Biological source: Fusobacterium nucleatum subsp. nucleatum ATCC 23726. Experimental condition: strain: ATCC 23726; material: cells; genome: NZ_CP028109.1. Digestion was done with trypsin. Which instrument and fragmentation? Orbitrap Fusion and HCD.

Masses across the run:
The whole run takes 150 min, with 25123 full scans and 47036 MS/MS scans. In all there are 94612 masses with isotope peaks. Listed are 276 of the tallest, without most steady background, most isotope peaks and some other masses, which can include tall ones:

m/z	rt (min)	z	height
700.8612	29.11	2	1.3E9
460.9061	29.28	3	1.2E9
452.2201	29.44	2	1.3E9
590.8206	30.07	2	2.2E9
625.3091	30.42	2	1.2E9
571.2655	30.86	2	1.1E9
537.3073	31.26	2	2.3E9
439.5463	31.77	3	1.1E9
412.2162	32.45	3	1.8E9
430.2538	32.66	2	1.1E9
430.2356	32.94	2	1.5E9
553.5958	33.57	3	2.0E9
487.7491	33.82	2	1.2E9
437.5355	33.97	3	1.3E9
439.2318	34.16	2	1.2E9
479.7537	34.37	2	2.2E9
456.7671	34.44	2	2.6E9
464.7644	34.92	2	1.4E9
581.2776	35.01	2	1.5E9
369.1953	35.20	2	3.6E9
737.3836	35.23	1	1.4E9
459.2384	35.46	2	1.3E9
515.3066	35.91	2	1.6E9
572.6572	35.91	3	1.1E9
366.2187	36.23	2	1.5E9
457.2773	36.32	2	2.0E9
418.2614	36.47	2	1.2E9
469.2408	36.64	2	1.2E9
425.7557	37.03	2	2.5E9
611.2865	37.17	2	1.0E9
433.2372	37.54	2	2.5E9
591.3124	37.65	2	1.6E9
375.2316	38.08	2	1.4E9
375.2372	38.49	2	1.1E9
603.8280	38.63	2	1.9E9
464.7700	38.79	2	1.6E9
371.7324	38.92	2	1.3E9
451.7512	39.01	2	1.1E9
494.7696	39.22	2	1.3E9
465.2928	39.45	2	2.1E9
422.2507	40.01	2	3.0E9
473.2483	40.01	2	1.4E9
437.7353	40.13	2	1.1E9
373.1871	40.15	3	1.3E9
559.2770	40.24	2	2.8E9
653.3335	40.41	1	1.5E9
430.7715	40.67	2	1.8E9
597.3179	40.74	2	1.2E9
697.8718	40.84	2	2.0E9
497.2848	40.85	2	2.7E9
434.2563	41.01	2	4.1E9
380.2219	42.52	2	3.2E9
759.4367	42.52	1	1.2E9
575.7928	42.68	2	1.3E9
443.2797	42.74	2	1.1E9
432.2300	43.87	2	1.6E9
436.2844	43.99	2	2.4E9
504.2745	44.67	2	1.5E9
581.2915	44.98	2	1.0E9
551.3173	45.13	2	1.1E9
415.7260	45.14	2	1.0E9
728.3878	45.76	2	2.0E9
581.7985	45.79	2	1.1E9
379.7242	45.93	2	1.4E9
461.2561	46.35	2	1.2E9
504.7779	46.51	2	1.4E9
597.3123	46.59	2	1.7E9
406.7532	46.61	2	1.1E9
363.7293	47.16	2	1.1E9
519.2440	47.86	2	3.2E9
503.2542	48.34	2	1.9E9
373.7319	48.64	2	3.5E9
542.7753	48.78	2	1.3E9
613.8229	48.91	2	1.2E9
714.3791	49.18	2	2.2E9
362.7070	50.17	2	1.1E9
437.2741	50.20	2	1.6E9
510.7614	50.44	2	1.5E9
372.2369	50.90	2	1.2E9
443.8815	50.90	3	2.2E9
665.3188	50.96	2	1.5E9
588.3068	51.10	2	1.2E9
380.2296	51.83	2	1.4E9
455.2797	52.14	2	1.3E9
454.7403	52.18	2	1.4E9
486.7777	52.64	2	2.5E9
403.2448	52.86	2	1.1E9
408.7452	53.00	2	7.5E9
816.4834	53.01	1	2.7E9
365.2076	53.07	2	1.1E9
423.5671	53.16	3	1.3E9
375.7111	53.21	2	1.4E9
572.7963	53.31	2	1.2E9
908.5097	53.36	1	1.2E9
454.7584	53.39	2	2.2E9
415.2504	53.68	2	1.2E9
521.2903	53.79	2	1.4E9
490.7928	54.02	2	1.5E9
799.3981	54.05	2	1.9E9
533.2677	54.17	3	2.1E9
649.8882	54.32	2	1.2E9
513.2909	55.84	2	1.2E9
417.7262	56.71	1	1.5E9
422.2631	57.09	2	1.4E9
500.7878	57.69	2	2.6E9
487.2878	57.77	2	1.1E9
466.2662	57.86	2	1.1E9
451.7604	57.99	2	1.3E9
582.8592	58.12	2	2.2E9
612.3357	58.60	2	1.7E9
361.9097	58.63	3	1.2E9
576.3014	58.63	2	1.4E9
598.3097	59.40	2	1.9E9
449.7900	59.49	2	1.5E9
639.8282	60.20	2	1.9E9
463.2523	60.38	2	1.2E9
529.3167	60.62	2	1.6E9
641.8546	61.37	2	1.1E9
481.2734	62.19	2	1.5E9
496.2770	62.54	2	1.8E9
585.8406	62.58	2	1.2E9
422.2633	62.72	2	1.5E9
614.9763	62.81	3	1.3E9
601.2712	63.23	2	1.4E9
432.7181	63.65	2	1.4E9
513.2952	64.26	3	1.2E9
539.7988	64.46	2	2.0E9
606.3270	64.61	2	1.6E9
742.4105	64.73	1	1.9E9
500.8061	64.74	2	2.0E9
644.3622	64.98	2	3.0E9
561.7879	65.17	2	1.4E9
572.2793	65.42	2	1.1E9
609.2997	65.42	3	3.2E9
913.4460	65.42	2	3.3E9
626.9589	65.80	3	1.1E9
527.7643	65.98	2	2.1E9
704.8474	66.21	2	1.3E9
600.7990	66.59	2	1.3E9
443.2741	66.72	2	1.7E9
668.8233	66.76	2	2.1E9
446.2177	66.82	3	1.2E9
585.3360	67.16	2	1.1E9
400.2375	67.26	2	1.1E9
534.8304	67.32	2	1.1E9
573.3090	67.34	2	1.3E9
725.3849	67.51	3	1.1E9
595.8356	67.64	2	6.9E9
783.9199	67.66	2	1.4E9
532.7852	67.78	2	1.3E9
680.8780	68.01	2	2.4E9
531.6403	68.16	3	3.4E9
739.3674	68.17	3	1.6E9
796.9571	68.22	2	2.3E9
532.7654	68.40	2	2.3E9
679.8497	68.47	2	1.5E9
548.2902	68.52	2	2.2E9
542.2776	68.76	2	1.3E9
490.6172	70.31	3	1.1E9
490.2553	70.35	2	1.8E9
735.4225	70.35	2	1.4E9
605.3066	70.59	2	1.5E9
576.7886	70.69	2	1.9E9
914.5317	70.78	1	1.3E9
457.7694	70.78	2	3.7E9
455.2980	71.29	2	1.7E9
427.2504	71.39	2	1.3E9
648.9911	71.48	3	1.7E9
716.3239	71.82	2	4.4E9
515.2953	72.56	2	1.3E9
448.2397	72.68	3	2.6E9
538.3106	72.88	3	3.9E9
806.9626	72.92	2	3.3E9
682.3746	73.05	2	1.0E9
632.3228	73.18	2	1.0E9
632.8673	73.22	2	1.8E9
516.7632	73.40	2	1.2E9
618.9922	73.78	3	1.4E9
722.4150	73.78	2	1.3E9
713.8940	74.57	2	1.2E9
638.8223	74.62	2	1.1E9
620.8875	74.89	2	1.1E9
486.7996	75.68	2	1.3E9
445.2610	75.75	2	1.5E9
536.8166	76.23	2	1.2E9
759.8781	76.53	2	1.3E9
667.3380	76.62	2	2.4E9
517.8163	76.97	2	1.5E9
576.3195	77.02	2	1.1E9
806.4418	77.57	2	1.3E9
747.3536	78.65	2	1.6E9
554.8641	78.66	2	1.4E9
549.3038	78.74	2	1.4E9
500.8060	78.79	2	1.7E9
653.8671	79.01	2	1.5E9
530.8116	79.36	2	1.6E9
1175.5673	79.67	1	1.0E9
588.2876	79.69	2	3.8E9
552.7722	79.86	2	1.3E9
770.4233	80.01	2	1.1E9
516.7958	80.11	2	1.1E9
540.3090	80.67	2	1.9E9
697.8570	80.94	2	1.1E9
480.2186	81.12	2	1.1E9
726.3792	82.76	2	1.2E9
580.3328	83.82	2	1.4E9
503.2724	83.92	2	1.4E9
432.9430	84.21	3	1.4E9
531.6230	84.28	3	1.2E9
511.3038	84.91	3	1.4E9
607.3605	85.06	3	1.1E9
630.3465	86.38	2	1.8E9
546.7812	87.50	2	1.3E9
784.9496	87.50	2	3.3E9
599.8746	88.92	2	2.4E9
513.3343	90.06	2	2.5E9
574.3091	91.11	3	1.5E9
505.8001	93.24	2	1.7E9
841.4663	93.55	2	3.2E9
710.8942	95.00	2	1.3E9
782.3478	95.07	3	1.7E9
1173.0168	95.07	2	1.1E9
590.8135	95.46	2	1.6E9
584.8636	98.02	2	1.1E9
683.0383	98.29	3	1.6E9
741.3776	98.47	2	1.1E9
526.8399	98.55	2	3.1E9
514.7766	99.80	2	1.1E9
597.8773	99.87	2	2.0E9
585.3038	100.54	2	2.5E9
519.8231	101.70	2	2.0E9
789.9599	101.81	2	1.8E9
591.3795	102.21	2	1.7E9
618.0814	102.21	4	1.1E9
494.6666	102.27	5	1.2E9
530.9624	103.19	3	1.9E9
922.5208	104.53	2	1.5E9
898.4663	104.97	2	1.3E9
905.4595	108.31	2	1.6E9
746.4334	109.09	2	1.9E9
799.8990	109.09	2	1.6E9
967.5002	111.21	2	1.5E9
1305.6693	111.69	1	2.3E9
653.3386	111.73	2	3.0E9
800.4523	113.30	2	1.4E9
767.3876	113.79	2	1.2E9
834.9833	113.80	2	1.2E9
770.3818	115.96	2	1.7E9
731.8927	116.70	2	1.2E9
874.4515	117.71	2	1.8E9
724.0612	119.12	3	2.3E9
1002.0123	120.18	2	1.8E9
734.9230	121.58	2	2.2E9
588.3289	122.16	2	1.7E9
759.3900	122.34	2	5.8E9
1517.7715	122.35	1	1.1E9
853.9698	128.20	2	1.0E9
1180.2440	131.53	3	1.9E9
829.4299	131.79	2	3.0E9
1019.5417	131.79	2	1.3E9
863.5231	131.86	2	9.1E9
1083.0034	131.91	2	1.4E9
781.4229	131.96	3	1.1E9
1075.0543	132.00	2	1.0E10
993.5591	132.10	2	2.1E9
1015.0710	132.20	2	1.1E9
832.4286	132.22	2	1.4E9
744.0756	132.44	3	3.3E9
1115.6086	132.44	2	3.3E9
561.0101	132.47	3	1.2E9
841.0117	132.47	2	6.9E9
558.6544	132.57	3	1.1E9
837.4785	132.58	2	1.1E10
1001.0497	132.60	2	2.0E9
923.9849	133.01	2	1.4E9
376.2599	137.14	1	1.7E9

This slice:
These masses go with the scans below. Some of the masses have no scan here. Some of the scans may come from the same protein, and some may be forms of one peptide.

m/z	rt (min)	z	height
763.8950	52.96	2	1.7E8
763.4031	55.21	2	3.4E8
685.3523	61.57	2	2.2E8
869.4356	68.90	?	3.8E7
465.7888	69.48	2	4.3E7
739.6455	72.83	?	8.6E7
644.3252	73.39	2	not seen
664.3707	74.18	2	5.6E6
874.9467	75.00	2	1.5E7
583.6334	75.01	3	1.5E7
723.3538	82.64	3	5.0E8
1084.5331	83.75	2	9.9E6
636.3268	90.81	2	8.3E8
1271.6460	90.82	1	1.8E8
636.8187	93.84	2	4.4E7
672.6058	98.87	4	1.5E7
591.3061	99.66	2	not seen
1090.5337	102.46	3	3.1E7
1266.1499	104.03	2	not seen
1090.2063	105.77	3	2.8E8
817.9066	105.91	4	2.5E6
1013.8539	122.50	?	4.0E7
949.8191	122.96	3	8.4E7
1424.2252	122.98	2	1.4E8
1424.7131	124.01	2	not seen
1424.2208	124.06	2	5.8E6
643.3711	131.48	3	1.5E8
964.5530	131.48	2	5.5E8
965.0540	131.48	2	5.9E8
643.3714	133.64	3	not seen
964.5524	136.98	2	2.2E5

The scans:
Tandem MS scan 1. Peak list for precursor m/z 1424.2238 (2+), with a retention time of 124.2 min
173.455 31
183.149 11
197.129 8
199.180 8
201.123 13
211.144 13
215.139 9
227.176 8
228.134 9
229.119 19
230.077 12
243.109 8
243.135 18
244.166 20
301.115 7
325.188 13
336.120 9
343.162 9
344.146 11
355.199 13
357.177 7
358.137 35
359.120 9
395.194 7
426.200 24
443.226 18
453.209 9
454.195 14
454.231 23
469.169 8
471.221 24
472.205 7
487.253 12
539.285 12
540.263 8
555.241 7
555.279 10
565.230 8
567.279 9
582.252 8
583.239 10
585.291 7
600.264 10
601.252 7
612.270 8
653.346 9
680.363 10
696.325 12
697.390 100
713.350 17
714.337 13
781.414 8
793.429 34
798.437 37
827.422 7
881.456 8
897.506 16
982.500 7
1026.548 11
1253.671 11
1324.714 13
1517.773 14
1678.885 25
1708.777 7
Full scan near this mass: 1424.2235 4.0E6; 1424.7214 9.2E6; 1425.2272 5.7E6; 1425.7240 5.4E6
Peak assignments: 244.166: y2, 487.253: y4, 697.390: y6, 798.437: y7, 897.506: y8, 1026.548: y9, 1253.671: y11, 1324.714: y12, 1678.885: y15, 243.109: b3, 358.137: b4, 471.221: b5, 713.350: b7, 355.199: y3-H2O, 680.363: y6-NH3, 781.414: y7-NH3, 453.209: b5-H2O, 454.195: b5-NH3, 567.279: b6-NH3, 696.325: b7-NH3, 443.226: a5, 183.149: PL-CO internal, 199.180: II-CO internal, 201.123: VT internal, 211.144: PL internal, 215.139: IE-CO internal, 227.176: II internal, 228.134: NL internal, 229.119: DI internal, 230.077: ND internal, 243.135: IE internal, 301.115: AND internal, 325.188: PLN internal, 343.162: NDI internal, 344.146: EVD internal, 357.177: NLE internal, 454.231: PLNE internal, 653.346: PAWANL internal
Proposed sequence: GANDIIEIEVDPAWANLEVTPLNEPK
Certainty: 95%
Source protein: Pyruvate synthase (nifJ, D5RD18)

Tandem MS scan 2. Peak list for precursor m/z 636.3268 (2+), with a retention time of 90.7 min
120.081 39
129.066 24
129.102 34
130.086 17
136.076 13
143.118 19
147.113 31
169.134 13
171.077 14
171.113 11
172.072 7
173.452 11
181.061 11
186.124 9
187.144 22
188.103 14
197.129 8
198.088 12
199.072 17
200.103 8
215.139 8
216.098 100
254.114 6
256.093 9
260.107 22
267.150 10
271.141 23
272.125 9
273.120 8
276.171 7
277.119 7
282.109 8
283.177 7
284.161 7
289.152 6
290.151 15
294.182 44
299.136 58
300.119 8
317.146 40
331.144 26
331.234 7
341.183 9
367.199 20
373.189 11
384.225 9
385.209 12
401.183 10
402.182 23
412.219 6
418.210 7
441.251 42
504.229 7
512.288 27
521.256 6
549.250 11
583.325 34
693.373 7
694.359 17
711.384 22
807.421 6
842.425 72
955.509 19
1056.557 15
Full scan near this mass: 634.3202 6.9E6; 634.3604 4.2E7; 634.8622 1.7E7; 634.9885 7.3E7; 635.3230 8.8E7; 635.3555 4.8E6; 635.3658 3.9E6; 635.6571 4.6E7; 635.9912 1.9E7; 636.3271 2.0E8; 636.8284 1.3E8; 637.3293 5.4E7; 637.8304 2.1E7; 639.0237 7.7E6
Peak assignments: 147.113: y1, 294.182: y2, 441.251: y3, 512.288: y4, 583.325: y5, 711.384: y6, 842.425: y7, 955.509: y8, 1056.557: y9, 216.098: b2, 317.146: b3, 129.102: y1-H2O, 130.086: y1-NH3, 276.171: y2-H2O, 694.359: y6-NH3, 198.088: b2-H2O, 199.072: b2-NH3, 299.136: b3-H2O, 300.119: b3-NH3, 412.219: b4-H2O, 188.103: a2, 289.152: a3, 187.144: TI-CO internal, 197.129: TI-H2O internal, 200.103: QA internal, 215.139: TI internal, 260.107: MQ internal, 271.141: QAA internal, 290.151: AAF internal, 331.144: MQA internal, 373.189: IMQ internal, 402.182: MQAA internal, 418.210: QAAF internal, 120.081: F immonium
Proposed sequence: TNTIMQAAFFK
Certainty: 99%
Source protein: Pyruvate synthase (nifJ, D5RD18)

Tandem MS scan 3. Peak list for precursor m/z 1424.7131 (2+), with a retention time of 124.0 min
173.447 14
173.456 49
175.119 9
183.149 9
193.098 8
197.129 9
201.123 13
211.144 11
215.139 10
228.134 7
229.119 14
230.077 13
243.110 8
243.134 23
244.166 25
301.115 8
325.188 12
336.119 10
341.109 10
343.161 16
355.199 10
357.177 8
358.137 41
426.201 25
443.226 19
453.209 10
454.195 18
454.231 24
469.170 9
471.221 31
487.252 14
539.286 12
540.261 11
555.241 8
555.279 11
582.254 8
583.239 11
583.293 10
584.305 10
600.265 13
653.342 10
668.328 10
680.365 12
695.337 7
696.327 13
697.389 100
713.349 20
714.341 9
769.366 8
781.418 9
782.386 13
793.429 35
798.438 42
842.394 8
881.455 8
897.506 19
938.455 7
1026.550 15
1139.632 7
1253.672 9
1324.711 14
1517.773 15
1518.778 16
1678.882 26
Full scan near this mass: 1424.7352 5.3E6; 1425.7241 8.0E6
Peak assignments: 244.166: y2, 487.252: y4, 697.389: y6, 798.438: y7, 897.506: y8, 1026.550: y9, 1139.632: y10, 1253.672: y11, 1324.711: y12, 1678.882: y15, 243.110: b3, 358.137: b4, 471.221: b5, 584.305: b6, 713.349: b7, 355.199: y3-H2O, 680.365: y6-NH3, 781.418: y7-NH3, 341.109: b4-NH3, 453.209: b5-H2O, 454.195: b5-NH3, 695.337: b7-H2O, 696.327: b7-NH3, 938.455: b9-NH3, 443.226: a5, 183.149: PL-CO internal, 201.123: VT internal, 211.144: PL internal, 215.139: IE-CO internal, 228.134: NL internal, 229.119: DI internal, 230.077: ND internal, 243.134: IE internal, 301.115: AND internal, 325.188: PLN internal, 343.161: NDI internal, 357.177: NLE internal, 454.231: PLNE internal, 540.261: PAWAN internal, 653.342: PAWANL internal
Proposed sequence: GANDIIEIEVDPAWANLEVTPLNEPK isolated at M+1
Certainty: 45%
Also possible: other [55%]
Source protein: Pyruvate synthase (nifJ, D5RD18), if the peptide is right

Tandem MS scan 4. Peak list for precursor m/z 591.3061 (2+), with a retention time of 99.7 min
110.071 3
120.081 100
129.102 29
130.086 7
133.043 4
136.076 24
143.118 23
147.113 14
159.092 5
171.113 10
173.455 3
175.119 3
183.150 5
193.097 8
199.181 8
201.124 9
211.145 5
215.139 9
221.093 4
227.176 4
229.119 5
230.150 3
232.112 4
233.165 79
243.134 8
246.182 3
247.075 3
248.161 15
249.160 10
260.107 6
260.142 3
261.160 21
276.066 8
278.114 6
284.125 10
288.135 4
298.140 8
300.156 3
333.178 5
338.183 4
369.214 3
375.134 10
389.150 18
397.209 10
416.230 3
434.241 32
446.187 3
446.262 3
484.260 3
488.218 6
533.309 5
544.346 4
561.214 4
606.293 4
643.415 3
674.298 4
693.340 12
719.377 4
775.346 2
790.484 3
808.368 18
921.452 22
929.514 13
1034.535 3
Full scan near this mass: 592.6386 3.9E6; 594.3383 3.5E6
Peak assignments: 147.113: y1, 248.161: y2, 434.241: y3, 533.309: y4, 693.340: y5, 808.368: y6, 921.452: y7, 1034.535: y8, 261.160: b2, 129.102: y1-H2O, 130.086: y1-NH3, 230.150: y2-H2O, 416.230: y3-H2O, 233.165: a2, 199.181: LL-CO internal, 201.124: LN[+0.9840]-CO internal, 227.176: LL internal, 229.119: LN[+0.9840] internal, 232.112: C[+57.0215]V-CO internal, 260.107: C[+57.0215]V internal, 260.142: WT-CO internal, 276.066: N[+0.9840]C[+57.0215] internal, 288.135: WT internal, 375.134: N[+0.9840]C[+57.0215]V internal, 389.150: LN[+0.9840]C[+57.0215] internal, 446.187: C[+57.0215]VW internal, 488.218: LN[+0.9840]C[+57.0215]V internal, 561.214: N[+0.9840]C[+57.0215]VW internal, 120.081: F immonium, 133.043: C(cam) immonium, 159.092: W immonium
Proposed sequence: FLLN[+0.9840]C[+57.0215]VWTK
Certainty: 99%
Source protein: Pyruvate synthase (nifJ, D5RD18)

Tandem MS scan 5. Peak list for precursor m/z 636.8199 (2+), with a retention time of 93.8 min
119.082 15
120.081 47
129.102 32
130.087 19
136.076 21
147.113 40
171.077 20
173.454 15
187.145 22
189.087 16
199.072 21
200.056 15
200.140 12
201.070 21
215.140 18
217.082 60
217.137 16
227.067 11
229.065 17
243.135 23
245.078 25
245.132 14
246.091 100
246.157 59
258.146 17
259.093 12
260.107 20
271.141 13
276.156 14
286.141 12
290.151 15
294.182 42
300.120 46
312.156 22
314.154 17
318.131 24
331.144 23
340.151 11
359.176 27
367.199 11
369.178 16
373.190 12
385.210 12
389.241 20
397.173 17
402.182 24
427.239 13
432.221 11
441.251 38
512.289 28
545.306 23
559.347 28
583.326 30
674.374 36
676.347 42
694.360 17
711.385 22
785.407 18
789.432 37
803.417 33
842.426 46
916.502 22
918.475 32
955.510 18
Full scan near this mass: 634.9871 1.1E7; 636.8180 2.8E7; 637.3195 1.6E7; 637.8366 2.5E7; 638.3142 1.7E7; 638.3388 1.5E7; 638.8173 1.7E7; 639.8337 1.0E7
Compared with scan 2, this peptide measures about 0.99 Da heavier. The peaks in common include that scan's y1, y2, y3, y4, y5, y6, y7 and y8. Moved by the same mass: scan 2's b2 to 217.082, b3 to 318.131.
Peak assignments: 147.113: y1, 294.182: y2, 441.251: y3, 512.289: y4, 583.326: y5, 711.385: y6, 842.426: y7, 955.510: y8, 217.082: b2, 318.131: b3, 129.102: y1-H2O, 130.087: y1-NH3, 694.360: y6-NH3, 199.072: b2-H2O, 200.056: b2-NH3, 300.120: b3-H2O, 189.087: a2, 271.141: QAA internal, 290.151: AAF internal, 331.144: MQA internal, 373.190: IMQ internal, 402.182: MQAA internal, 120.081: F immonium
Proposed sequence: TN[+0.9840]TIMQAAFFK
Certainty: 95%
Source protein: Pyruvate synthase (nifJ, D5RD18)

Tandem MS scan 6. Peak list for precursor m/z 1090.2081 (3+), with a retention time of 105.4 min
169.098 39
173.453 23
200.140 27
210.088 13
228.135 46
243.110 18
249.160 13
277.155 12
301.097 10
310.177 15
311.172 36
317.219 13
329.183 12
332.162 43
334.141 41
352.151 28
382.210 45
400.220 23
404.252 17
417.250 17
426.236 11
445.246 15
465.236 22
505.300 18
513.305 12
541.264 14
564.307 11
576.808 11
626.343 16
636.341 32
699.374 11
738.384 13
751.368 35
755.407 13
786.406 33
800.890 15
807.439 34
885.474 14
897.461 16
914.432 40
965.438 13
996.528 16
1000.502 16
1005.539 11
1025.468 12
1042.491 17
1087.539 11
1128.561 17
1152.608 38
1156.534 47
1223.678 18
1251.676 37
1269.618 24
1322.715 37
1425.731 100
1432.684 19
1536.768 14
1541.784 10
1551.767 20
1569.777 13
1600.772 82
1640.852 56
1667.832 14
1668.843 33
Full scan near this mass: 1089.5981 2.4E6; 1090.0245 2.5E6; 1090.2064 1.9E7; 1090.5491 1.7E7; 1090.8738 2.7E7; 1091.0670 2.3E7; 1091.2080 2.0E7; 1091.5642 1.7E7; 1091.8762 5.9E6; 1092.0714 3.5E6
Peak assignments: 317.219: y3, 404.252: y4, 505.300: y5, 636.341: y6, 751.368: y7, 914.432: y8, 1042.491: y9, 1156.534: y10, 1269.618: y11, 1432.684: y12, 1600.772: y14, 800.890: y14++, 352.151: b3, 465.236: b4, 564.307: b5, 807.439: b7, 1005.539: b9, 1152.608: b10, 576.808: b10++, 1251.676: b11, 626.343: b11++, 1322.715: b12, 1569.777: b14, 1668.843: b15, 1000.502: b18++, 1025.468: y9-NH3, 965.438: y17-NH3++, 334.141: b3-H2O, 1551.767: b14-H2O, 1223.678: a11, 1541.784: a14, 1640.852: a15, 169.098: PA internal, 243.110: NQ internal, 249.160: YL-CO internal, 277.155: YL internal, 332.162: PAY internal, 445.246: PTFV internal
Proposed sequence: STYLVSRPTFVAC[+57.0215]SVPAYLNQYDMTSGLK
Certainty: 99%
Source protein: Pyruvate synthase (nifJ, D5RD18)
Likely interfering peptide: NLTALNQPSIQDVSFELYK, charge 2, m/z 1090.56; its peaks: 228.135: b2, 310.177: y2, 329.183: b3, 400.220: b4, 513.305: b5, 699.374: y5, 755.407: b7, 786.406: y6, 885.474: y7, 1128.561: y9, 1425.731: y12, 1667.832: y14

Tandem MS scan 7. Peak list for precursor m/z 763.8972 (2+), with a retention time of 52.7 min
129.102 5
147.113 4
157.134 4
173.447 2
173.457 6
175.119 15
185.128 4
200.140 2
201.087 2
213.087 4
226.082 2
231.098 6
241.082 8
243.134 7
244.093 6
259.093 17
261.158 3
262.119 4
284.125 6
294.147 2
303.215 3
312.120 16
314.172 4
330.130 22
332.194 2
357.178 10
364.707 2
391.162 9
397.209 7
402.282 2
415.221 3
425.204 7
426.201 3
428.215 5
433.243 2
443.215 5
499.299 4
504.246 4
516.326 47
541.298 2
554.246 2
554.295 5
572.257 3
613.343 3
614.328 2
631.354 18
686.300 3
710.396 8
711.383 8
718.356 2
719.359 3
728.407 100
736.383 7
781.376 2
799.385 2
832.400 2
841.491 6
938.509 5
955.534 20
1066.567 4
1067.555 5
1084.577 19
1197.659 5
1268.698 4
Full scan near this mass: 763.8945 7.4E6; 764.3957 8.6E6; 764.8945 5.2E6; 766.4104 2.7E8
Peak assignments: 175.119: y1, 303.215: y2, 402.282: y3, 516.326: y4, 631.354: y5, 728.407: y6, 364.707: y6++, 841.491: y7, 955.534: y8, 1084.577: y9, 1197.659: y10, 1268.698: y11, 259.093: b2, 330.130: b3, 443.215: b4, 572.257: b5, 686.300: b6, 799.385: b7, 499.299: y4-NH3, 614.328: y5-NH3, 711.383: y6-NH3, 938.509: y8-NH3, 1066.567: y9-H2O, 1067.555: y9-NH3, 241.082: b2-H2O, 312.120: b3-H2O, 425.204: b4-H2O, 554.246: b5-H2O, 781.376: b7-H2O, 231.098: a2, 415.221: a4, 157.134: AI-CO internal, 185.128: AI internal, 201.087: EA internal, 213.087: PN[+0.9840] internal, 226.082: EN-H2O internal, 243.134: IE internal, 244.093: EN internal, 314.172: EAI internal, 357.178: IEN internal, 426.201: PN[+0.9840]NV internal, 428.215: AIEN internal, 554.295: PN[+0.9840]NVK internal
Proposed sequence: EEAIENIPN[+0.9840]NVKR
Certainty: 50%
Also possible: EEALENIPN[+0.9840]NVKR [50%]
The sequence fits with Ile and with Leu.
Source protein: Pyruvate synthase (nifJ, D5RD18)

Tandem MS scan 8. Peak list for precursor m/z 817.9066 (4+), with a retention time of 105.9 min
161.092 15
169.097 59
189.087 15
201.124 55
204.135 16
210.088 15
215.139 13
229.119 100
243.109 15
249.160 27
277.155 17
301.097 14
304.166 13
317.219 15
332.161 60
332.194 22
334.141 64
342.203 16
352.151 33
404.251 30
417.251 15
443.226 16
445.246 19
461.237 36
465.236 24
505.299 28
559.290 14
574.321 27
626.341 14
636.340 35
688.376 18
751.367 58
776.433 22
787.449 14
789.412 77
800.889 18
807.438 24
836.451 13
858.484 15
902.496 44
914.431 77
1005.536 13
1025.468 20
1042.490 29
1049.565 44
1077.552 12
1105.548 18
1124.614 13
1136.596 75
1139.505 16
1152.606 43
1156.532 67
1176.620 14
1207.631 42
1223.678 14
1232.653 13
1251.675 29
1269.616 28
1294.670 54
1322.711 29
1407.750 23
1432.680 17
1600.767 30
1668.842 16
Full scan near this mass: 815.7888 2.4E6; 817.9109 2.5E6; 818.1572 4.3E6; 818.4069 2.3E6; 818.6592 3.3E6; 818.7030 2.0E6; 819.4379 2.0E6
Same neutral mass as scan 6, at another charge and at about the same time. The peaks in common include scan 6's y7, y8, y9, y10, y11, y12, y14 and y14++.
Peak assignments: 317.219: y3, 404.251: y4, 505.299: y5, 636.340: y6, 751.367: y7, 914.431: y8, 1042.490: y9, 1156.532: y10, 1269.616: y11, 1432.680: y12, 1600.767: y14, 800.889: y14++, 189.087: b2, 352.151: b3, 465.236: b4, 807.438: b7, 1005.536: b9, 1152.606: b10, 1251.675: b11, 626.341: b11++, 1322.711: b12, 1668.842: b15, 1025.468: y9-NH3, 1139.505: y10-NH3, 334.141: b3-H2O, 1105.548: b20-NH3++, 161.092: a2, 1124.614: a10, 1223.678: a11, 169.097: PA internal, 243.109: NQ internal, 249.160: YL-CO internal, 277.155: YL internal, 332.161: PAY internal, 445.246: PTFV internal, 559.290: PAYLN internal
Proposed sequence: STYLVSRPTFVAC[+57.0215]SVPAYLNQYDMTSGLK
Certainty: 99%
Source protein: Pyruvate synthase (nifJ, D5RD18)
Likely interfering peptide: VELSASFLSQIEQGK, charge 2, m/z 818.43; its peaks: 204.135: y2, 229.119: b2, 332.194: y3, 342.203: b3, 461.237: y4, 574.321: y5, 789.412: y7, 902.496: y8, 1049.565: y9, 1136.596: y10, 1207.631: y11, 1294.670: y12, 1407.750: y13

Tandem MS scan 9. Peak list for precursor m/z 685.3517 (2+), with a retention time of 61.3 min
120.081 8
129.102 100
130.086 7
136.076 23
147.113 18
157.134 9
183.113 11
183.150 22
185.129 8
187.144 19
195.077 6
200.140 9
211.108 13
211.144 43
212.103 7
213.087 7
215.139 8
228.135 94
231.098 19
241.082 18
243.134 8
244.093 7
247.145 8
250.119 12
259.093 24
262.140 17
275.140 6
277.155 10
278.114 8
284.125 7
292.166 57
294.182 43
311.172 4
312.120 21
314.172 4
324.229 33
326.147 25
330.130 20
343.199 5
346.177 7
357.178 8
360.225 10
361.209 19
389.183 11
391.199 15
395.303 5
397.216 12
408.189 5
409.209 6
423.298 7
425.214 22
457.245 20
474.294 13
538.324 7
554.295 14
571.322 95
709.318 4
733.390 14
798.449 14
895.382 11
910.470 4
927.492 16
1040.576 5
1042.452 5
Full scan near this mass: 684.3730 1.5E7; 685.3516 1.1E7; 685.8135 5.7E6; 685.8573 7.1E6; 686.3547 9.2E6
Peak assignments: 147.113: y1, 360.225: y3, 571.322: y5, 798.449: y7, 927.492: y8, 1040.576: y9, 259.093: b2, 330.130: b3, 129.102: y1-H2O, 130.086: y1-NH3, 343.199: y3-NH3, 457.245: y4-NH3, 554.295: y5-NH3, 910.470: y8-NH3, 241.082: b2-H2O, 312.120: b3-H2O, 231.098: a2, 314.172: EAI internal, 326.147: PNN internal, 357.178: IEN internal, 425.214: PNNV internal
Proposed sequence: EEAIENIPNNVK
Certainty: 50%
Also possible: EEALENIPNNVK [50%]
The sequence fits with Ile and with Leu.
Source protein: Pyruvate synthase (nifJ, D5RD18)
Likely interfering peptide: INTFGENGEFDK, charge 2, m/z 685.81; its peaks: 228.135: b2, 262.140: y2, 409.209: y3, 709.318: y6, 895.382: y8, 1042.452: y9

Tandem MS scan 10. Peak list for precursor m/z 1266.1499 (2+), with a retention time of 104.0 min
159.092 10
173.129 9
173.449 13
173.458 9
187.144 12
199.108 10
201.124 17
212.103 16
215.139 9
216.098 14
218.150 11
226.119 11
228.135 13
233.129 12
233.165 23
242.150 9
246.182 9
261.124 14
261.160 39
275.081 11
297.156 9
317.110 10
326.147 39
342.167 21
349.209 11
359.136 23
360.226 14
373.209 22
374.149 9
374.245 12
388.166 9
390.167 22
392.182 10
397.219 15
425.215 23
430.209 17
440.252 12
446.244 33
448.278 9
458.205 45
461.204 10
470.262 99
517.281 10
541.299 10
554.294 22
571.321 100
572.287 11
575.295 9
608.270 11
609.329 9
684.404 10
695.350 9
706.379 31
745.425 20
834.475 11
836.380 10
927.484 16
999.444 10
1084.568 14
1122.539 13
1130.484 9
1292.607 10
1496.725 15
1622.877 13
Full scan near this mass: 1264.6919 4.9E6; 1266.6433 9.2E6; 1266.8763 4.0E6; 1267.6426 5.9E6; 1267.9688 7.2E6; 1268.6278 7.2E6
Peak assignments: 246.182: y2, 360.226: y3, 571.321: y5, 684.404: y6, 927.484: y8, 261.160: b2, 374.245: b3, 554.294: y5-NH3, 233.165: a2, 326.147: PNN internal, 374.149: NC[+57.0215]V internal, 388.166: LNC[+57.0215] internal, 425.215: PNNV internal, 470.262: LENI internal, 159.092: W immonium
Proposed sequence: FLLNC[+57.0215]VWTKEEALENIPNNVK
Certainty: 90%
Source protein: Pyruvate synthase (nifJ, D5RD18)

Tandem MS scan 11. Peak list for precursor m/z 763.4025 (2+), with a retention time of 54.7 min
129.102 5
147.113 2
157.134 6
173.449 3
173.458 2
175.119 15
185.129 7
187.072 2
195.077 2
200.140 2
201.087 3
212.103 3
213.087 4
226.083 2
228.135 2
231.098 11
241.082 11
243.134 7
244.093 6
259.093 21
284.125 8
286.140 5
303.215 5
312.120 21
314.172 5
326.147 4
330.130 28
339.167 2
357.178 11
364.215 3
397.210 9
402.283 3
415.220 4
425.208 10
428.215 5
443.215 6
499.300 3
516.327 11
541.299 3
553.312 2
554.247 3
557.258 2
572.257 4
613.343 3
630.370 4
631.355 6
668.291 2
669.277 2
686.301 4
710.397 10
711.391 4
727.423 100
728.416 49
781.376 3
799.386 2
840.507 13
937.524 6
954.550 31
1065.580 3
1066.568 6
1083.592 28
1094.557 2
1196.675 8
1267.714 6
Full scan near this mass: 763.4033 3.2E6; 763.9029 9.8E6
Peak assignments: 175.119: y1, 303.215: y2, 402.283: y3, 516.327: y4, 630.370: y5, 727.423: y6, 364.215: y6++, 840.507: y7, 954.550: y8, 1083.592: y9, 1196.675: y10, 1267.714: y11, 259.093: b2, 330.130: b3, 443.215: b4, 572.257: b5, 686.301: b6, 799.386: b7, 499.300: y4-NH3, 613.343: y5-NH3, 710.397: y6-NH3, 937.524: y8-NH3, 1065.580: y9-H2O, 1066.568: y9-NH3, 241.082: b2-H2O, 312.120: b3-H2O, 425.208: b4-H2O, 554.247: b5-H2O, 668.291: b6-H2O, 669.277: b6-NH3, 781.376: b7-H2O, 231.098: a2, 415.220: a4, 157.134: AI-CO internal, 185.129: AI internal, 200.140: NI-CO internal, 201.087: EA internal, 212.103: PN internal, 226.083: EN-H2O internal, 228.135: NI internal, 243.134: IE internal, 244.093: EN internal, 314.172: EAI internal, 326.147: PNN internal, 339.167: IEN-H2O internal, 357.178: IEN internal, 428.215: AIEN internal, 553.312: PNNVK internal
Proposed sequence: EEAIENIPNNVKR
Certainty: 50%
Also possible: EEALENIPNNVKR [50%]
The sequence fits with Ile and with Leu.
Source protein: Pyruvate synthase (nifJ, D5RD18)

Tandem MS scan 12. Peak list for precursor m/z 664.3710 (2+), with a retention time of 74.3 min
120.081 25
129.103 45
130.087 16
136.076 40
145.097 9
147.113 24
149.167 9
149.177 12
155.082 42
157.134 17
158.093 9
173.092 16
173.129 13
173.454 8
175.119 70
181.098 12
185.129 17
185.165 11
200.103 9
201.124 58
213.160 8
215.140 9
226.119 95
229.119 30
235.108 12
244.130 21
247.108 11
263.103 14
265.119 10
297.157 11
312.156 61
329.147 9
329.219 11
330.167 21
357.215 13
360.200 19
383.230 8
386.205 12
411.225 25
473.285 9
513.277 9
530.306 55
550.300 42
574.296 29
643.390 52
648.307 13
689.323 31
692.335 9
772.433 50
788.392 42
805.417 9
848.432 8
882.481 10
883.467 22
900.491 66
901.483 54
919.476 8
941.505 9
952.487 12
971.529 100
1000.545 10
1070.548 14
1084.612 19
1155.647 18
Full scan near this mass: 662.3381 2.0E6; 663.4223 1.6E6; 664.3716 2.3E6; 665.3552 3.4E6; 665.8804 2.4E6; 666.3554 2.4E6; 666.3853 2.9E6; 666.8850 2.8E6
Peak assignments: 175.119: y1, 360.200: y3, 473.285: y4, 530.306: y5, 643.390: y6, 772.433: y7, 900.491: y8, 971.529: y9, 1084.612: y10, 1155.647: y11, 173.092: b2, 244.130: b3, 357.215: b4, 158.093: y1-NH3, 513.277: y5-NH3, 882.481: y8-H2O, 883.467: y8-NH3, 155.082: b2-H2O, 226.119: b3-H2O, 145.097: a2, 329.219: a4, 157.134: AL-CO internal, 185.129: AL internal, 200.103: AQ internal, 329.147: AQE internal
Proposed sequence: ATALAQEIGLGQR
Certainty: 99%
Source protein: Pyruvate synthase (nifJ, D5RD18)

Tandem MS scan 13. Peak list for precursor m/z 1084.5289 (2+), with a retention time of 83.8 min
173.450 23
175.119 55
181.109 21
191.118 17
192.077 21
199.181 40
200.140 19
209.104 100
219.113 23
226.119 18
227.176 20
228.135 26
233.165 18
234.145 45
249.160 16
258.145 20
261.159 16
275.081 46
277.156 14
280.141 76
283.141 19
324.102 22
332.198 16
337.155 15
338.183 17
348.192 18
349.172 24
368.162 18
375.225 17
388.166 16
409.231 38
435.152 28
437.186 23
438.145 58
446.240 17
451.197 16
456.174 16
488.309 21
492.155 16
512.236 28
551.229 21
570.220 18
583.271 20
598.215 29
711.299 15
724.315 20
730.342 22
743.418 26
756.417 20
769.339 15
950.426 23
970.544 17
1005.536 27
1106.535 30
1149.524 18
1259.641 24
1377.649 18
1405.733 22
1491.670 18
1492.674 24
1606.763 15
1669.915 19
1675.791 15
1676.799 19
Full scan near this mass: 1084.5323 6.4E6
Peak assignments: 234.145: y2, 349.172: y3, 512.236: y4, 583.271: y5, 730.342: y6, 950.426: y8, 1149.524: y10, 227.176: b2, 199.181: a2
Proposed sequence: IIGDKTDLYAQGYFAYDSK
Certainty: 90%
Source protein: Pyruvate synthase (nifJ, D5RD18)

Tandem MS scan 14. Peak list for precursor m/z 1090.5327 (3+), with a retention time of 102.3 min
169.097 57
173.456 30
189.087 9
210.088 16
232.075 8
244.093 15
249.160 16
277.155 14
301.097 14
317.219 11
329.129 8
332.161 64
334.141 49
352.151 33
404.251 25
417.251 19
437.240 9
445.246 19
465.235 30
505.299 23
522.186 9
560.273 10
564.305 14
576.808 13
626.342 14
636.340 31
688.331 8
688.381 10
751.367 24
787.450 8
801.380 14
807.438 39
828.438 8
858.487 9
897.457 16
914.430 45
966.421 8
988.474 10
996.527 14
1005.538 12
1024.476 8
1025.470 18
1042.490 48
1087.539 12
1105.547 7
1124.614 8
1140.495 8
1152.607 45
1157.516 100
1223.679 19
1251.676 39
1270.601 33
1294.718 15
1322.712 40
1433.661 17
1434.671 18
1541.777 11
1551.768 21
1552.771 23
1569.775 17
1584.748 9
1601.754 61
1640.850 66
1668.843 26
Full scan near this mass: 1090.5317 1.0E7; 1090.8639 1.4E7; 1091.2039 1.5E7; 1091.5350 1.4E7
Compared with scan 6, the neutral mass is about 0.97 Da heavier. Shared peaks include scan 6's b15, y3, y4, y5, y6, y7, y8 and y9. Shifted by that mass, divided by the ion's charge: that scan's y10 to 1157.516, y11 to 1270.601, y12 to 1433.661, y14 to 1601.754, y14++ to 801.380.
Peak assignments: 317.219: y3, 404.251: y4, 505.299: y5, 636.340: y6, 751.367: y7, 914.430: y8, 1042.490: y9, 1157.516: y10, 1270.601: y11, 1433.661: y12, 1601.754: y14, 801.380: y14++, 189.087: b2, 352.151: b3, 465.235: b4, 564.305: b5, 807.438: b7, 1005.538: b9, 1152.607: b10, 576.808: b10++, 1251.676: b11, 626.342: b11++, 1322.712: b12, 1569.775: b14, 1668.843: b15, 1024.476: y9-H2O, 1025.470: y9-NH3, 1140.495: y10-NH3, 334.141: b3-H2O, 1551.768: b14-H2O, 1105.547: b20-H2O++, 437.240: a4, 1124.614: a10, 1223.679: a11, 1294.718: a12, 1541.777: a14, 1640.850: a15, 169.097: PA internal, 232.075: AC[+57.0215] internal, 244.093: N[+0.9840]Q internal, 249.160: YL-CO internal, 277.155: YL internal, 332.161: PAY internal, 445.246: PTFV internal, 522.186: N[+0.9840]QYD internal, 560.273: PAYLN[+0.9840] internal, 688.331: PAYLN[+0.9840]Q internal, 1434.671: y12 isotope, 1552.771: b14-H2O isotope
Proposed sequence: STYLVSRPTFVAC[+57.0215]SVPAYLN[+0.9840]QYDMTSGLK
Certainty: 99%
Source protein: Pyruvate synthase (nifJ, D5RD18)

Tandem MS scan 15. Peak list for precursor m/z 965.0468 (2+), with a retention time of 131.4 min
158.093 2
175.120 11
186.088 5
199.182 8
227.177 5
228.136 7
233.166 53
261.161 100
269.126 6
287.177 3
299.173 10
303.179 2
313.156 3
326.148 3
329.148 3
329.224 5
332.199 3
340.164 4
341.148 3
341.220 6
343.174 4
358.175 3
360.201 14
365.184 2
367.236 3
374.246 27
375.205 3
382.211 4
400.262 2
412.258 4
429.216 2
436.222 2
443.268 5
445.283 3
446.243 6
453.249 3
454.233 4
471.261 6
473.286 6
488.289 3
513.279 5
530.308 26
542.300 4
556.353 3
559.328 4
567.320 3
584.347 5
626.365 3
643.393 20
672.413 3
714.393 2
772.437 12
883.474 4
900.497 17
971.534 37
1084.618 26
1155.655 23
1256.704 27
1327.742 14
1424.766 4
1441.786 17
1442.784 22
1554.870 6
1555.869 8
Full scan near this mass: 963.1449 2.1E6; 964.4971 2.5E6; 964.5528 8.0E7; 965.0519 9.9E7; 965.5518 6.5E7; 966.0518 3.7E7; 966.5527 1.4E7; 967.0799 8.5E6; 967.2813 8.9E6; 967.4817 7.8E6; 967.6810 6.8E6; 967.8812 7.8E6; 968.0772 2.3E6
Peak assignments: 175.120: y1, 303.179: y2, 360.201: y3, 473.286: y4, 530.308: y5, 643.393: y6, 772.437: y7, 900.497: y8, 971.534: y9, 1084.618: y10, 1155.655: y11, 1256.704: y12, 1327.742: y13, 1441.786: y14, 1554.870: y15, 261.161: b2, 374.246: b3, 672.413: b6, 158.093: y1-NH3, 343.174: y3-NH3, 513.279: y5-NH3, 626.365: y6-NH3, 883.474: y8-NH3, 1424.766: y14-NH3, 584.347: b5-NH3, 233.166: a2, 186.088: NA internal, 199.182: II-CO internal, 227.177: II internal, 228.136: IN internal, 299.173: INA internal, 329.148: AQE internal, 341.220: IIN internal, 358.175: NATA internal, 412.258: IINA internal, 488.289: FIIN internal, 1442.784: y14 isotope, 1555.869: y15 isotope
Proposed sequence: LFIINATALAQEIGLGQR isolated at M+1
Certainty: 90%
Source protein: Pyruvate synthase (nifJ, D5RD18)

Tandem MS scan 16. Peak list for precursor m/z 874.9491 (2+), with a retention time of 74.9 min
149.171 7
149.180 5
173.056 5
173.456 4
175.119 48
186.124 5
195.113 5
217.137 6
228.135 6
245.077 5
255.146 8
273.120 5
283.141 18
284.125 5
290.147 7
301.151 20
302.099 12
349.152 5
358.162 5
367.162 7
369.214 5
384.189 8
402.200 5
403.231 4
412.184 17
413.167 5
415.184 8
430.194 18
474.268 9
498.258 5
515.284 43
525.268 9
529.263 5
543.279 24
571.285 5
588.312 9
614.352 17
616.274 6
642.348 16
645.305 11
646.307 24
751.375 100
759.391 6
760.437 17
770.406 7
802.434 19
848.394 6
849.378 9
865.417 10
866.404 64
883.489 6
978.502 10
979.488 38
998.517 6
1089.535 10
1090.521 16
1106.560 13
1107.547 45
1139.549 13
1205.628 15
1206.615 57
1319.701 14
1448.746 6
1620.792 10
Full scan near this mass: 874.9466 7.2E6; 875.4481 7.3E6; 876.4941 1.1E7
Peak assignments: 175.119: y1, 290.147: y2, 403.231: y3, 474.268: y4, 588.312: y5, 751.375: y6, 866.404: y7, 979.488: y8, 1107.547: y9, 1206.615: y10, 1319.701: y11, 1448.746: y12, 1620.792: y14, 186.124: b2, 301.151: b3, 430.194: b4, 543.279: b5, 642.348: b6, 770.406: b7, 883.489: b8, 998.517: b9, 273.120: y2-NH3, 571.285: y5-NH3, 848.394: y7-H2O, 849.378: y7-NH3, 1089.535: y9-H2O, 1090.521: y9-NH3, 283.141: b3-H2O, 284.125: b3-NH3, 412.184: b4-H2O, 413.167: b4-NH3, 525.268: b5-H2O, 402.200: a4, 515.284: a5, 614.352: a6, 173.056: GD internal, 228.135: VQ internal, 245.077: DE internal, 302.099: GDE internal, 349.152: YNA internal, 358.162: DEI internal, 415.184: GDEI internal
Proposed sequence: KGDEIVQLN[+0.9840]YNAIDR
Certainty: 99%
Source protein: Pyruvate synthase (nifJ, D5RD18)

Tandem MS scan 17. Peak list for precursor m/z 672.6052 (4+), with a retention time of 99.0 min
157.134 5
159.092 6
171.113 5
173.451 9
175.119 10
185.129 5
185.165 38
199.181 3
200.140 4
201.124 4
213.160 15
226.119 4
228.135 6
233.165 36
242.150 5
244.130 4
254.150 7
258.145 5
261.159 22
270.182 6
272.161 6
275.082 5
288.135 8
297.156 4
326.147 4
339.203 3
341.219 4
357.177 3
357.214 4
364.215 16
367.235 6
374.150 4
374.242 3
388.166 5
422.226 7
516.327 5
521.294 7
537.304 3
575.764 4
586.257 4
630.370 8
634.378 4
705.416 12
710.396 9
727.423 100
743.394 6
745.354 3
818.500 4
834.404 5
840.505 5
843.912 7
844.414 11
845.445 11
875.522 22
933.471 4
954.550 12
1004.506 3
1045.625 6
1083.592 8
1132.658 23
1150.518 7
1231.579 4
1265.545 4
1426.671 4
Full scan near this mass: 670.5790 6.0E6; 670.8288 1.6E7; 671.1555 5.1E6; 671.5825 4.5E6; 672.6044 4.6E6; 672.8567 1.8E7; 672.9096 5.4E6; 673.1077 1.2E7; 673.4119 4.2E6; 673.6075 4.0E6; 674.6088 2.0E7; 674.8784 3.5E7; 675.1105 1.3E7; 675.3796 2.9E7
Relative to scan 10, the neutral mass is about 156.11 Da heavier. The peaks in common include scan 10's b2 and b3. Shifted by that mass: scan 10's y3 to 516.327 (y4 here), y5 to 727.423 (y6 here), y6 to 840.505 (y7 here), y8 to 1083.592 (y9 here).
Peak assignments: 175.119: y1, 516.327: y4, 630.370: y5, 727.423: y6, 364.215: y6++, 840.505: y7, 954.550: y8, 1083.592: y9, 261.159: b2, 374.242: b3, 933.471: b7, 710.396: y6-NH3, 233.165: a2, 157.134: AL-CO internal, 185.129: AL internal, 200.140: LN-CO internal, 228.135: LN internal, 258.145: KE internal, 275.082: NC[+57.0215] internal, 288.135: WT internal, 326.147: PNN internal, 357.177: LEN internal, 374.150: NC[+57.0215]V internal, 388.166: LNC[+57.0215] internal, 159.092: W immonium
Proposed sequence: FLLNC[+57.0215]VWTKEEALENIPNNVKR
Certainty: 90%
Source protein: Pyruvate synthase (nifJ, D5RD18)
Likely interfering peptide: GLVAAVEAADAMVK, charge 2, m/z 672.86; its peaks: 171.113: b2, 270.182: b3, 341.219: b4, 834.404: y8, 1004.506: y10

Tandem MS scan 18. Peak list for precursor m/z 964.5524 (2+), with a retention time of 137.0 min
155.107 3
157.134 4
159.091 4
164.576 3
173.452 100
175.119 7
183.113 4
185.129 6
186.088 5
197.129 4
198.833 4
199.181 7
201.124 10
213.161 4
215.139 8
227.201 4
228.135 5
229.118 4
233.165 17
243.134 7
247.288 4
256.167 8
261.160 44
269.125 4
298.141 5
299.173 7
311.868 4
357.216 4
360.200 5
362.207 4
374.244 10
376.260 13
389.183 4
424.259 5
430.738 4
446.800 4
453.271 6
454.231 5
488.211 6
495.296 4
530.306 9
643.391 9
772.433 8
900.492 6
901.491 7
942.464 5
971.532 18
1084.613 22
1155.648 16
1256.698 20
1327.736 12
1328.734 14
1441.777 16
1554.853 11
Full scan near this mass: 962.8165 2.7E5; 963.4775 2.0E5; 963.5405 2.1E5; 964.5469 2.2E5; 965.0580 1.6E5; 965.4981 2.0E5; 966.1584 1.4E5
Relative to scan 12, the neutral mass is about 600.36 Da heavier. Shared peaks include that scan's y3, y5, y6, y7, y8, y9, y10 and y11.
Peak assignments: 175.119: y1, 360.200: y3, 530.306: y5, 643.391: y6, 772.433: y7, 900.492: y8, 971.532: y9, 1084.613: y10, 1155.648: y11, 1256.698: y12, 1327.736: y13, 1441.777: y14, 1554.853: y15, 261.160: b2, 374.244: b3, 233.165: a2, 157.134: AL-CO internal, 185.129: AL internal, 186.088: NA internal, 215.139: EI-CO internal, 228.135: IN internal, 243.134: EI internal, 256.167: ALA internal, 299.173: INA internal, 357.216: ATAL internal, 901.491: y8 isotope, 1328.734: y13 isotope
Proposed sequence: LFIINATALAQEIGLGQR
Certainty: 99%
Source protein: Pyruvate synthase (nifJ, D5RD18)

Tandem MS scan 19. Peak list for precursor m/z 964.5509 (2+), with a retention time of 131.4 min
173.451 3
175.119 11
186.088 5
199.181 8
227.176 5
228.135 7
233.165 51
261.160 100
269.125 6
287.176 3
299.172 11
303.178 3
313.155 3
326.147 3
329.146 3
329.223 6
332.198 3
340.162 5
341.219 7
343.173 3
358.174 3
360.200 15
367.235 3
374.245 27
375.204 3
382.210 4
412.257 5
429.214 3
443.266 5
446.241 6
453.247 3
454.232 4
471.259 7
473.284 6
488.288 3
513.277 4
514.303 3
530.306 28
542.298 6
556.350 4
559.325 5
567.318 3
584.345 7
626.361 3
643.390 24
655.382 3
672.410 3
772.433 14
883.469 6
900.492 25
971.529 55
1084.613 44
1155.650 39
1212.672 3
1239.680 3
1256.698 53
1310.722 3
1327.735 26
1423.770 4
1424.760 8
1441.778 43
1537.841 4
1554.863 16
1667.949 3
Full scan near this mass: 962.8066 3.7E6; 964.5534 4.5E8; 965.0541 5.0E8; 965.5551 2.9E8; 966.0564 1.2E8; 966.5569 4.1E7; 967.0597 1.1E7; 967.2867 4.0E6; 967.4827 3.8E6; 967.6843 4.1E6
The same precursor as scan 18, but 6 min earlier. Shared peaks include that scan's y8, y9, y10, y11, y12, y13, y14 and y15.
Peak assignments: 175.119: y1, 303.178: y2, 360.200: y3, 473.284: y4, 530.306: y5, 643.390: y6, 772.433: y7, 900.492: y8, 971.529: y9, 1084.613: y10, 1155.650: y11, 1256.698: y12, 1327.735: y13, 1441.778: y14, 1554.863: y15, 1667.949: y16, 261.160: b2, 374.245: b3, 672.410: b6, 343.173: y3-NH3, 513.277: y5-NH3, 626.361: y6-NH3, 883.469: y8-NH3, 1239.680: y12-NH3, 1423.770: y14-H2O, 1424.760: y14-NH3, 1537.841: y15-NH3, 584.345: b5-NH3, 655.382: b6-NH3, 233.165: a2, 186.088: NA internal, 199.181: II-CO internal, 227.176: II internal, 228.135: IN internal, 299.172: INA internal, 329.146: AQE internal, 341.219: IIN internal, 358.174: NATA internal, 412.257: IINA internal, 488.288: FIIN internal
Proposed sequence: LFIINATALAQEIGLGQR
Certainty: 99%
Source protein: Pyruvate synthase (nifJ, D5RD18)

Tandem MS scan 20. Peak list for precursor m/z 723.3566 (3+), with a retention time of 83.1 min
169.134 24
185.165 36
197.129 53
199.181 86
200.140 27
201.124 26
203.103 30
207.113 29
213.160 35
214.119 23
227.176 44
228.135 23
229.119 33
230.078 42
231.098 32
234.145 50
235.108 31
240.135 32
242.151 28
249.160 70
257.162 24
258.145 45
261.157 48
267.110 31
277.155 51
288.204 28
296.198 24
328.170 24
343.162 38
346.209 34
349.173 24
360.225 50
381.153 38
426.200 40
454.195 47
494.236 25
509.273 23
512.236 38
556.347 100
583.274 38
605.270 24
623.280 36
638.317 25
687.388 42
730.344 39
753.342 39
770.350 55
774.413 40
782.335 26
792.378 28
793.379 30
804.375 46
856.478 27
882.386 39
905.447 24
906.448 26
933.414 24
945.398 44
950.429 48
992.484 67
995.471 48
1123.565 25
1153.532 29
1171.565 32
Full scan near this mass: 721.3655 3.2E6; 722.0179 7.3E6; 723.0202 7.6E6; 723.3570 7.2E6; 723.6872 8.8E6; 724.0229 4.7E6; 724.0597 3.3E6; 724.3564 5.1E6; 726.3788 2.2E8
The same neutral mass as scan 13, at another charge. Shared peaks include scan 13's b2, y2, y3, y4, y5, y6 and y8.
Peak assignments: 234.145: y2, 349.173: y3, 512.236: y4, 583.274: y5, 730.344: y6, 950.429: y8, 227.176: b2, 856.478: b8, 199.181: a2
Proposed sequence: IIGDKTDLYAQGYFAYDSK
Certainty: 90%
Also possible: GALDNLTETEKLEDEYAQK isolated at M+1 [5%]
The fragments do not clearly separate these candidates.
Source protein: Pyruvate synthase (nifJ, D5RD18)
Likely interfering peptide: EHNIEFYTTENVMPVVNK, charge 3, m/z 722.02; its peaks: 261.157: y2, 267.110: b2, 360.225: y3, 381.153: b3, 494.236: b4, 556.347: y5, 623.280: b5, 687.388: y6, 770.350: b6, 933.414: b7

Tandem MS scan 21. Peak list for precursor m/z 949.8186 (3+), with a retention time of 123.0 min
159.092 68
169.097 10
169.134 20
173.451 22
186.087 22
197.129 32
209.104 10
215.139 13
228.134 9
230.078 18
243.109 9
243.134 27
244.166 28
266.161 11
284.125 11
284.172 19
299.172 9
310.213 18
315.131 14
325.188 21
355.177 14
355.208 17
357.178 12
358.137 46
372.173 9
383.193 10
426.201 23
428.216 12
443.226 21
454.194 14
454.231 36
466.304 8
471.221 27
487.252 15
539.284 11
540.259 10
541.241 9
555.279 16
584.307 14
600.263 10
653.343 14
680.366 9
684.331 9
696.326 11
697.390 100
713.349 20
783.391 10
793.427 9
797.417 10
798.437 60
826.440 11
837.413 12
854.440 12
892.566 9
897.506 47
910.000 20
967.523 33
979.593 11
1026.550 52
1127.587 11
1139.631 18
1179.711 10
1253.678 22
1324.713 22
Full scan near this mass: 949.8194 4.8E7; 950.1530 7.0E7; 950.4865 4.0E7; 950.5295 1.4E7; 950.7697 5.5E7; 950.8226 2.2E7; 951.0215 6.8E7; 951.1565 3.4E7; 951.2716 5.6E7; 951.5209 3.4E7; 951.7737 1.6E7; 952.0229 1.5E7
The same neutral mass as scan 1, at another charge. Recurring here: that scan's y2, y4, y6, y7, y8, y9, y11 and y12.
Peak assignments: 244.166: y2, 487.252: y4, 697.390: y6, 798.437: y7, 897.506: y8, 1026.550: y9, 1139.631: y10, 1253.678: y11, 1324.713: y12, 243.109: b3, 358.137: b4, 471.221: b5, 584.307: b6, 713.349: b7, 826.440: b8, 680.366: y6-NH3, 454.194: b5-NH3, 696.326: b7-NH3, 443.226: a5, 169.097: PA internal, 186.087: AN internal, 215.139: IE-CO internal, 228.134: NL internal, 230.078: ND internal, 243.134: IE internal, 284.125: DPA internal, 299.172: ANL internal, 325.188: PLN internal, 355.177: PAW internal, 357.178: NLE internal, 383.193: VDPA internal, 428.216: ANLE internal, 454.231: PLNE internal, 540.259: PAWAN internal, 653.343: PAWANL internal, 159.092: W immonium
Proposed sequence: GANDIIEIEVDPAWANLEVTPLNEPK
Certainty: 99%
Source protein: Pyruvate synthase (nifJ, D5RD18)

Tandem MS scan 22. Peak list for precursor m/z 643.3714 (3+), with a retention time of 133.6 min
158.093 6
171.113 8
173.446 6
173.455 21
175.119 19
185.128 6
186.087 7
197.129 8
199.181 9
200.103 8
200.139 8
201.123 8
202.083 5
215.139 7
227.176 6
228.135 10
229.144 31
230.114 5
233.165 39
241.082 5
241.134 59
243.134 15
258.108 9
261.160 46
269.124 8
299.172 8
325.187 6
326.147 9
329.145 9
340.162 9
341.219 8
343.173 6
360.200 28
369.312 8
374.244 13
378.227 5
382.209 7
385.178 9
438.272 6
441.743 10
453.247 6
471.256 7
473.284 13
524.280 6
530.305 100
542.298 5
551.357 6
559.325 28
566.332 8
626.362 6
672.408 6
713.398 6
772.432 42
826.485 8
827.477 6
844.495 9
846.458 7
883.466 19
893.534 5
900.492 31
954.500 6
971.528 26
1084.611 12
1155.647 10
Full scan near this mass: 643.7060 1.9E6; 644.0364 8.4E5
The same neutral mass as scan 18, at another charge, but 3 min earlier. The peaks in common include scan 18's y1, y3, y5, y7, y8, y9, y10 and y11.
Peak assignments: 175.119: y1, 360.200: y3, 473.284: y4, 530.305: y5, 772.432: y7, 900.492: y8, 971.528: y9, 1084.611: y10, 1155.647: y11, 261.160: b2, 374.244: b3, 672.408: b6, 844.495: b8, 158.093: y1-NH3, 343.173: y3-NH3, 626.362: y6-NH3, 883.466: y8-NH3, 441.743: y8-H2O++, 954.500: y9-NH3, 826.485: b8-H2O, 233.165: a2, 171.113: IG internal, 185.128: AL internal, 186.087: NA internal, 199.181: II-CO internal, 200.103: AQ internal, 200.139: IN-CO internal, 215.139: EI-CO internal, 227.176: II internal, 228.135: IN internal, 230.114: QE-CO internal, 243.134: EI internal, 258.108: QE internal, 299.172: INA internal, 329.145: AQE internal, 341.219: IIN internal
Proposed sequence: LFIINATALAQEIGLGQR
Certainty: 99%
Source protein: Pyruvate synthase (nifJ, D5RD18)

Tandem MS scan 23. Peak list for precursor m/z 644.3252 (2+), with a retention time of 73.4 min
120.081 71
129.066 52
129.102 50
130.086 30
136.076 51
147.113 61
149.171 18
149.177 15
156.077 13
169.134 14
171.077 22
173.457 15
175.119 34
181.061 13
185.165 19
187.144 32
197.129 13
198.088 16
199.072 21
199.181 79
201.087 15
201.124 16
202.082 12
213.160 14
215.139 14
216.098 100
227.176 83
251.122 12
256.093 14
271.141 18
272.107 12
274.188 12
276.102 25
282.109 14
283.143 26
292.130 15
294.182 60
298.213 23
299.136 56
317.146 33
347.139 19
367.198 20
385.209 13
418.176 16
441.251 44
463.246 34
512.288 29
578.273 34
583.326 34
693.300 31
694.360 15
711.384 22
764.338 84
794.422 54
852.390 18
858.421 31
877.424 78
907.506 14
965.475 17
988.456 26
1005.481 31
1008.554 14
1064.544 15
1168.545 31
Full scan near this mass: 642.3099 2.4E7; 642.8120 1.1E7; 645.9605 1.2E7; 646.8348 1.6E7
Against scan 2, the neutral mass is about 16.00 Da heavier. Shared peaks include that scan's b2, b3, y1, y2, y3, y4, y5 and y6. Moved by the same mass: that scan's y7 to 858.421.
Peak assignments: 147.113: y1, 294.182: y2, 441.251: y3, 512.288: y4, 583.326: y5, 711.384: y6, 858.421: y7, 216.098: b2, 317.146: b3, 129.102: y1-H2O, 130.086: y1-NH3, 694.360: y6-NH3, 794.422: y7-CH4SO, 907.506: y8-CH4SO, 1008.554: y9-CH4SO, 198.088: b2-H2O, 199.072: b2-NH3, 299.136: b3-H2O, 271.141: QAA internal, 347.139: M[+15.9949]QA internal, 418.176: M[+15.9949]QAA internal, 120.081: F immonium
Proposed sequence: TNTIM[+15.9949]QAAFFK
Certainty: 99%
Source protein: Pyruvate synthase (nifJ, D5RD18)

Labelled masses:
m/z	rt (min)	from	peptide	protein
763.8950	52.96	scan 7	EEAIENIPN[+0.9840]NVKR (I or L uncertain)	nifJ
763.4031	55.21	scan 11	EEAIENIPNNVKR (I or L uncertain)	nifJ
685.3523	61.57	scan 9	EEAIENIPNNVK (I or L uncertain)	nifJ
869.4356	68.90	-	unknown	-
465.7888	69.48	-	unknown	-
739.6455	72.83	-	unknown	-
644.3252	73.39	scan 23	TNTIM[+15.9949]QAAFFK	nifJ
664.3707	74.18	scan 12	ATALAQEIGLGQR	nifJ
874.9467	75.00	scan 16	KGDEIVQLN[+0.9840]YNAIDR	nifJ
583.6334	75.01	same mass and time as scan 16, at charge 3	KGDEIVQLN[+0.9840]YNAIDR	nifJ
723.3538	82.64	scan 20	IIGDKTDLYAQGYFAYDSK	nifJ
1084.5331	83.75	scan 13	IIGDKTDLYAQGYFAYDSK	nifJ
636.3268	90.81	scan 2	TNTIMQAAFFK	nifJ
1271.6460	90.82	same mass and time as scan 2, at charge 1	TNTIMQAAFFK	nifJ
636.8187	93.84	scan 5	TN[+0.9840]TIMQAAFFK	nifJ
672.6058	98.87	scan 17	FLLNC[+57.0215]VWTKEEALENIPNNVKR	nifJ
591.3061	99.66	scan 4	FLLN[+0.9840]C[+57.0215]VWTK	nifJ
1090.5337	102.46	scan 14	STYLVSRPTFVAC[+57.0215]SVPAYLN[+0.9840]QYDMTSGLK	nifJ
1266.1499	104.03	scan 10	FLLNC[+57.0215]VWTKEEALENIPNNVK	nifJ
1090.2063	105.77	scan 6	STYLVSRPTFVAC[+57.0215]SVPAYLNQYDMTSGLK	nifJ
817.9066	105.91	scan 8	STYLVSRPTFVAC[+57.0215]SVPAYLNQYDMTSGLK	nifJ
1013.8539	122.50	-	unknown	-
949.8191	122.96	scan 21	GANDIIEIEVDPAWANLEVTPLNEPK	nifJ
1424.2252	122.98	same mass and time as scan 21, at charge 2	GANDIIEIEVDPAWANLEVTPLNEPK	nifJ
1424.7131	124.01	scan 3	GANDIIEIEVDPAWANLEVTPLNEPK isolated at M+1 (only a guess)	nifJ, if the peptide is right
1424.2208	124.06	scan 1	GANDIIEIEVDPAWANLEVTPLNEPK	nifJ
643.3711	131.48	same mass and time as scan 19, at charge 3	LFIINATALAQEIGLGQR	nifJ
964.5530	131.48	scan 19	LFIINATALAQEIGLGQR	nifJ
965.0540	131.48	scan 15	LFIINATALAQEIGLGQR isolated at M+1	nifJ
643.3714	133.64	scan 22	LFIINATALAQEIGLGQR	nifJ
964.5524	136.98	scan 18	LFIINATALAQEIGLGQR	nifJ

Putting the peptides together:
- Scans 1, 2, 4, 5, 6, 7, 8, 9, 10, 11, 12, 13, 14, 15, 16, 17, 18, 19, 20, 21, 22 and 23: 12 peptides of Pyruvate synthase (nifJ, D5RD18). These scans cover residues 439-457, 476-504, 509-530, 539-567 and 592-632 of its 1188 residues. Scan 3 may belong here too.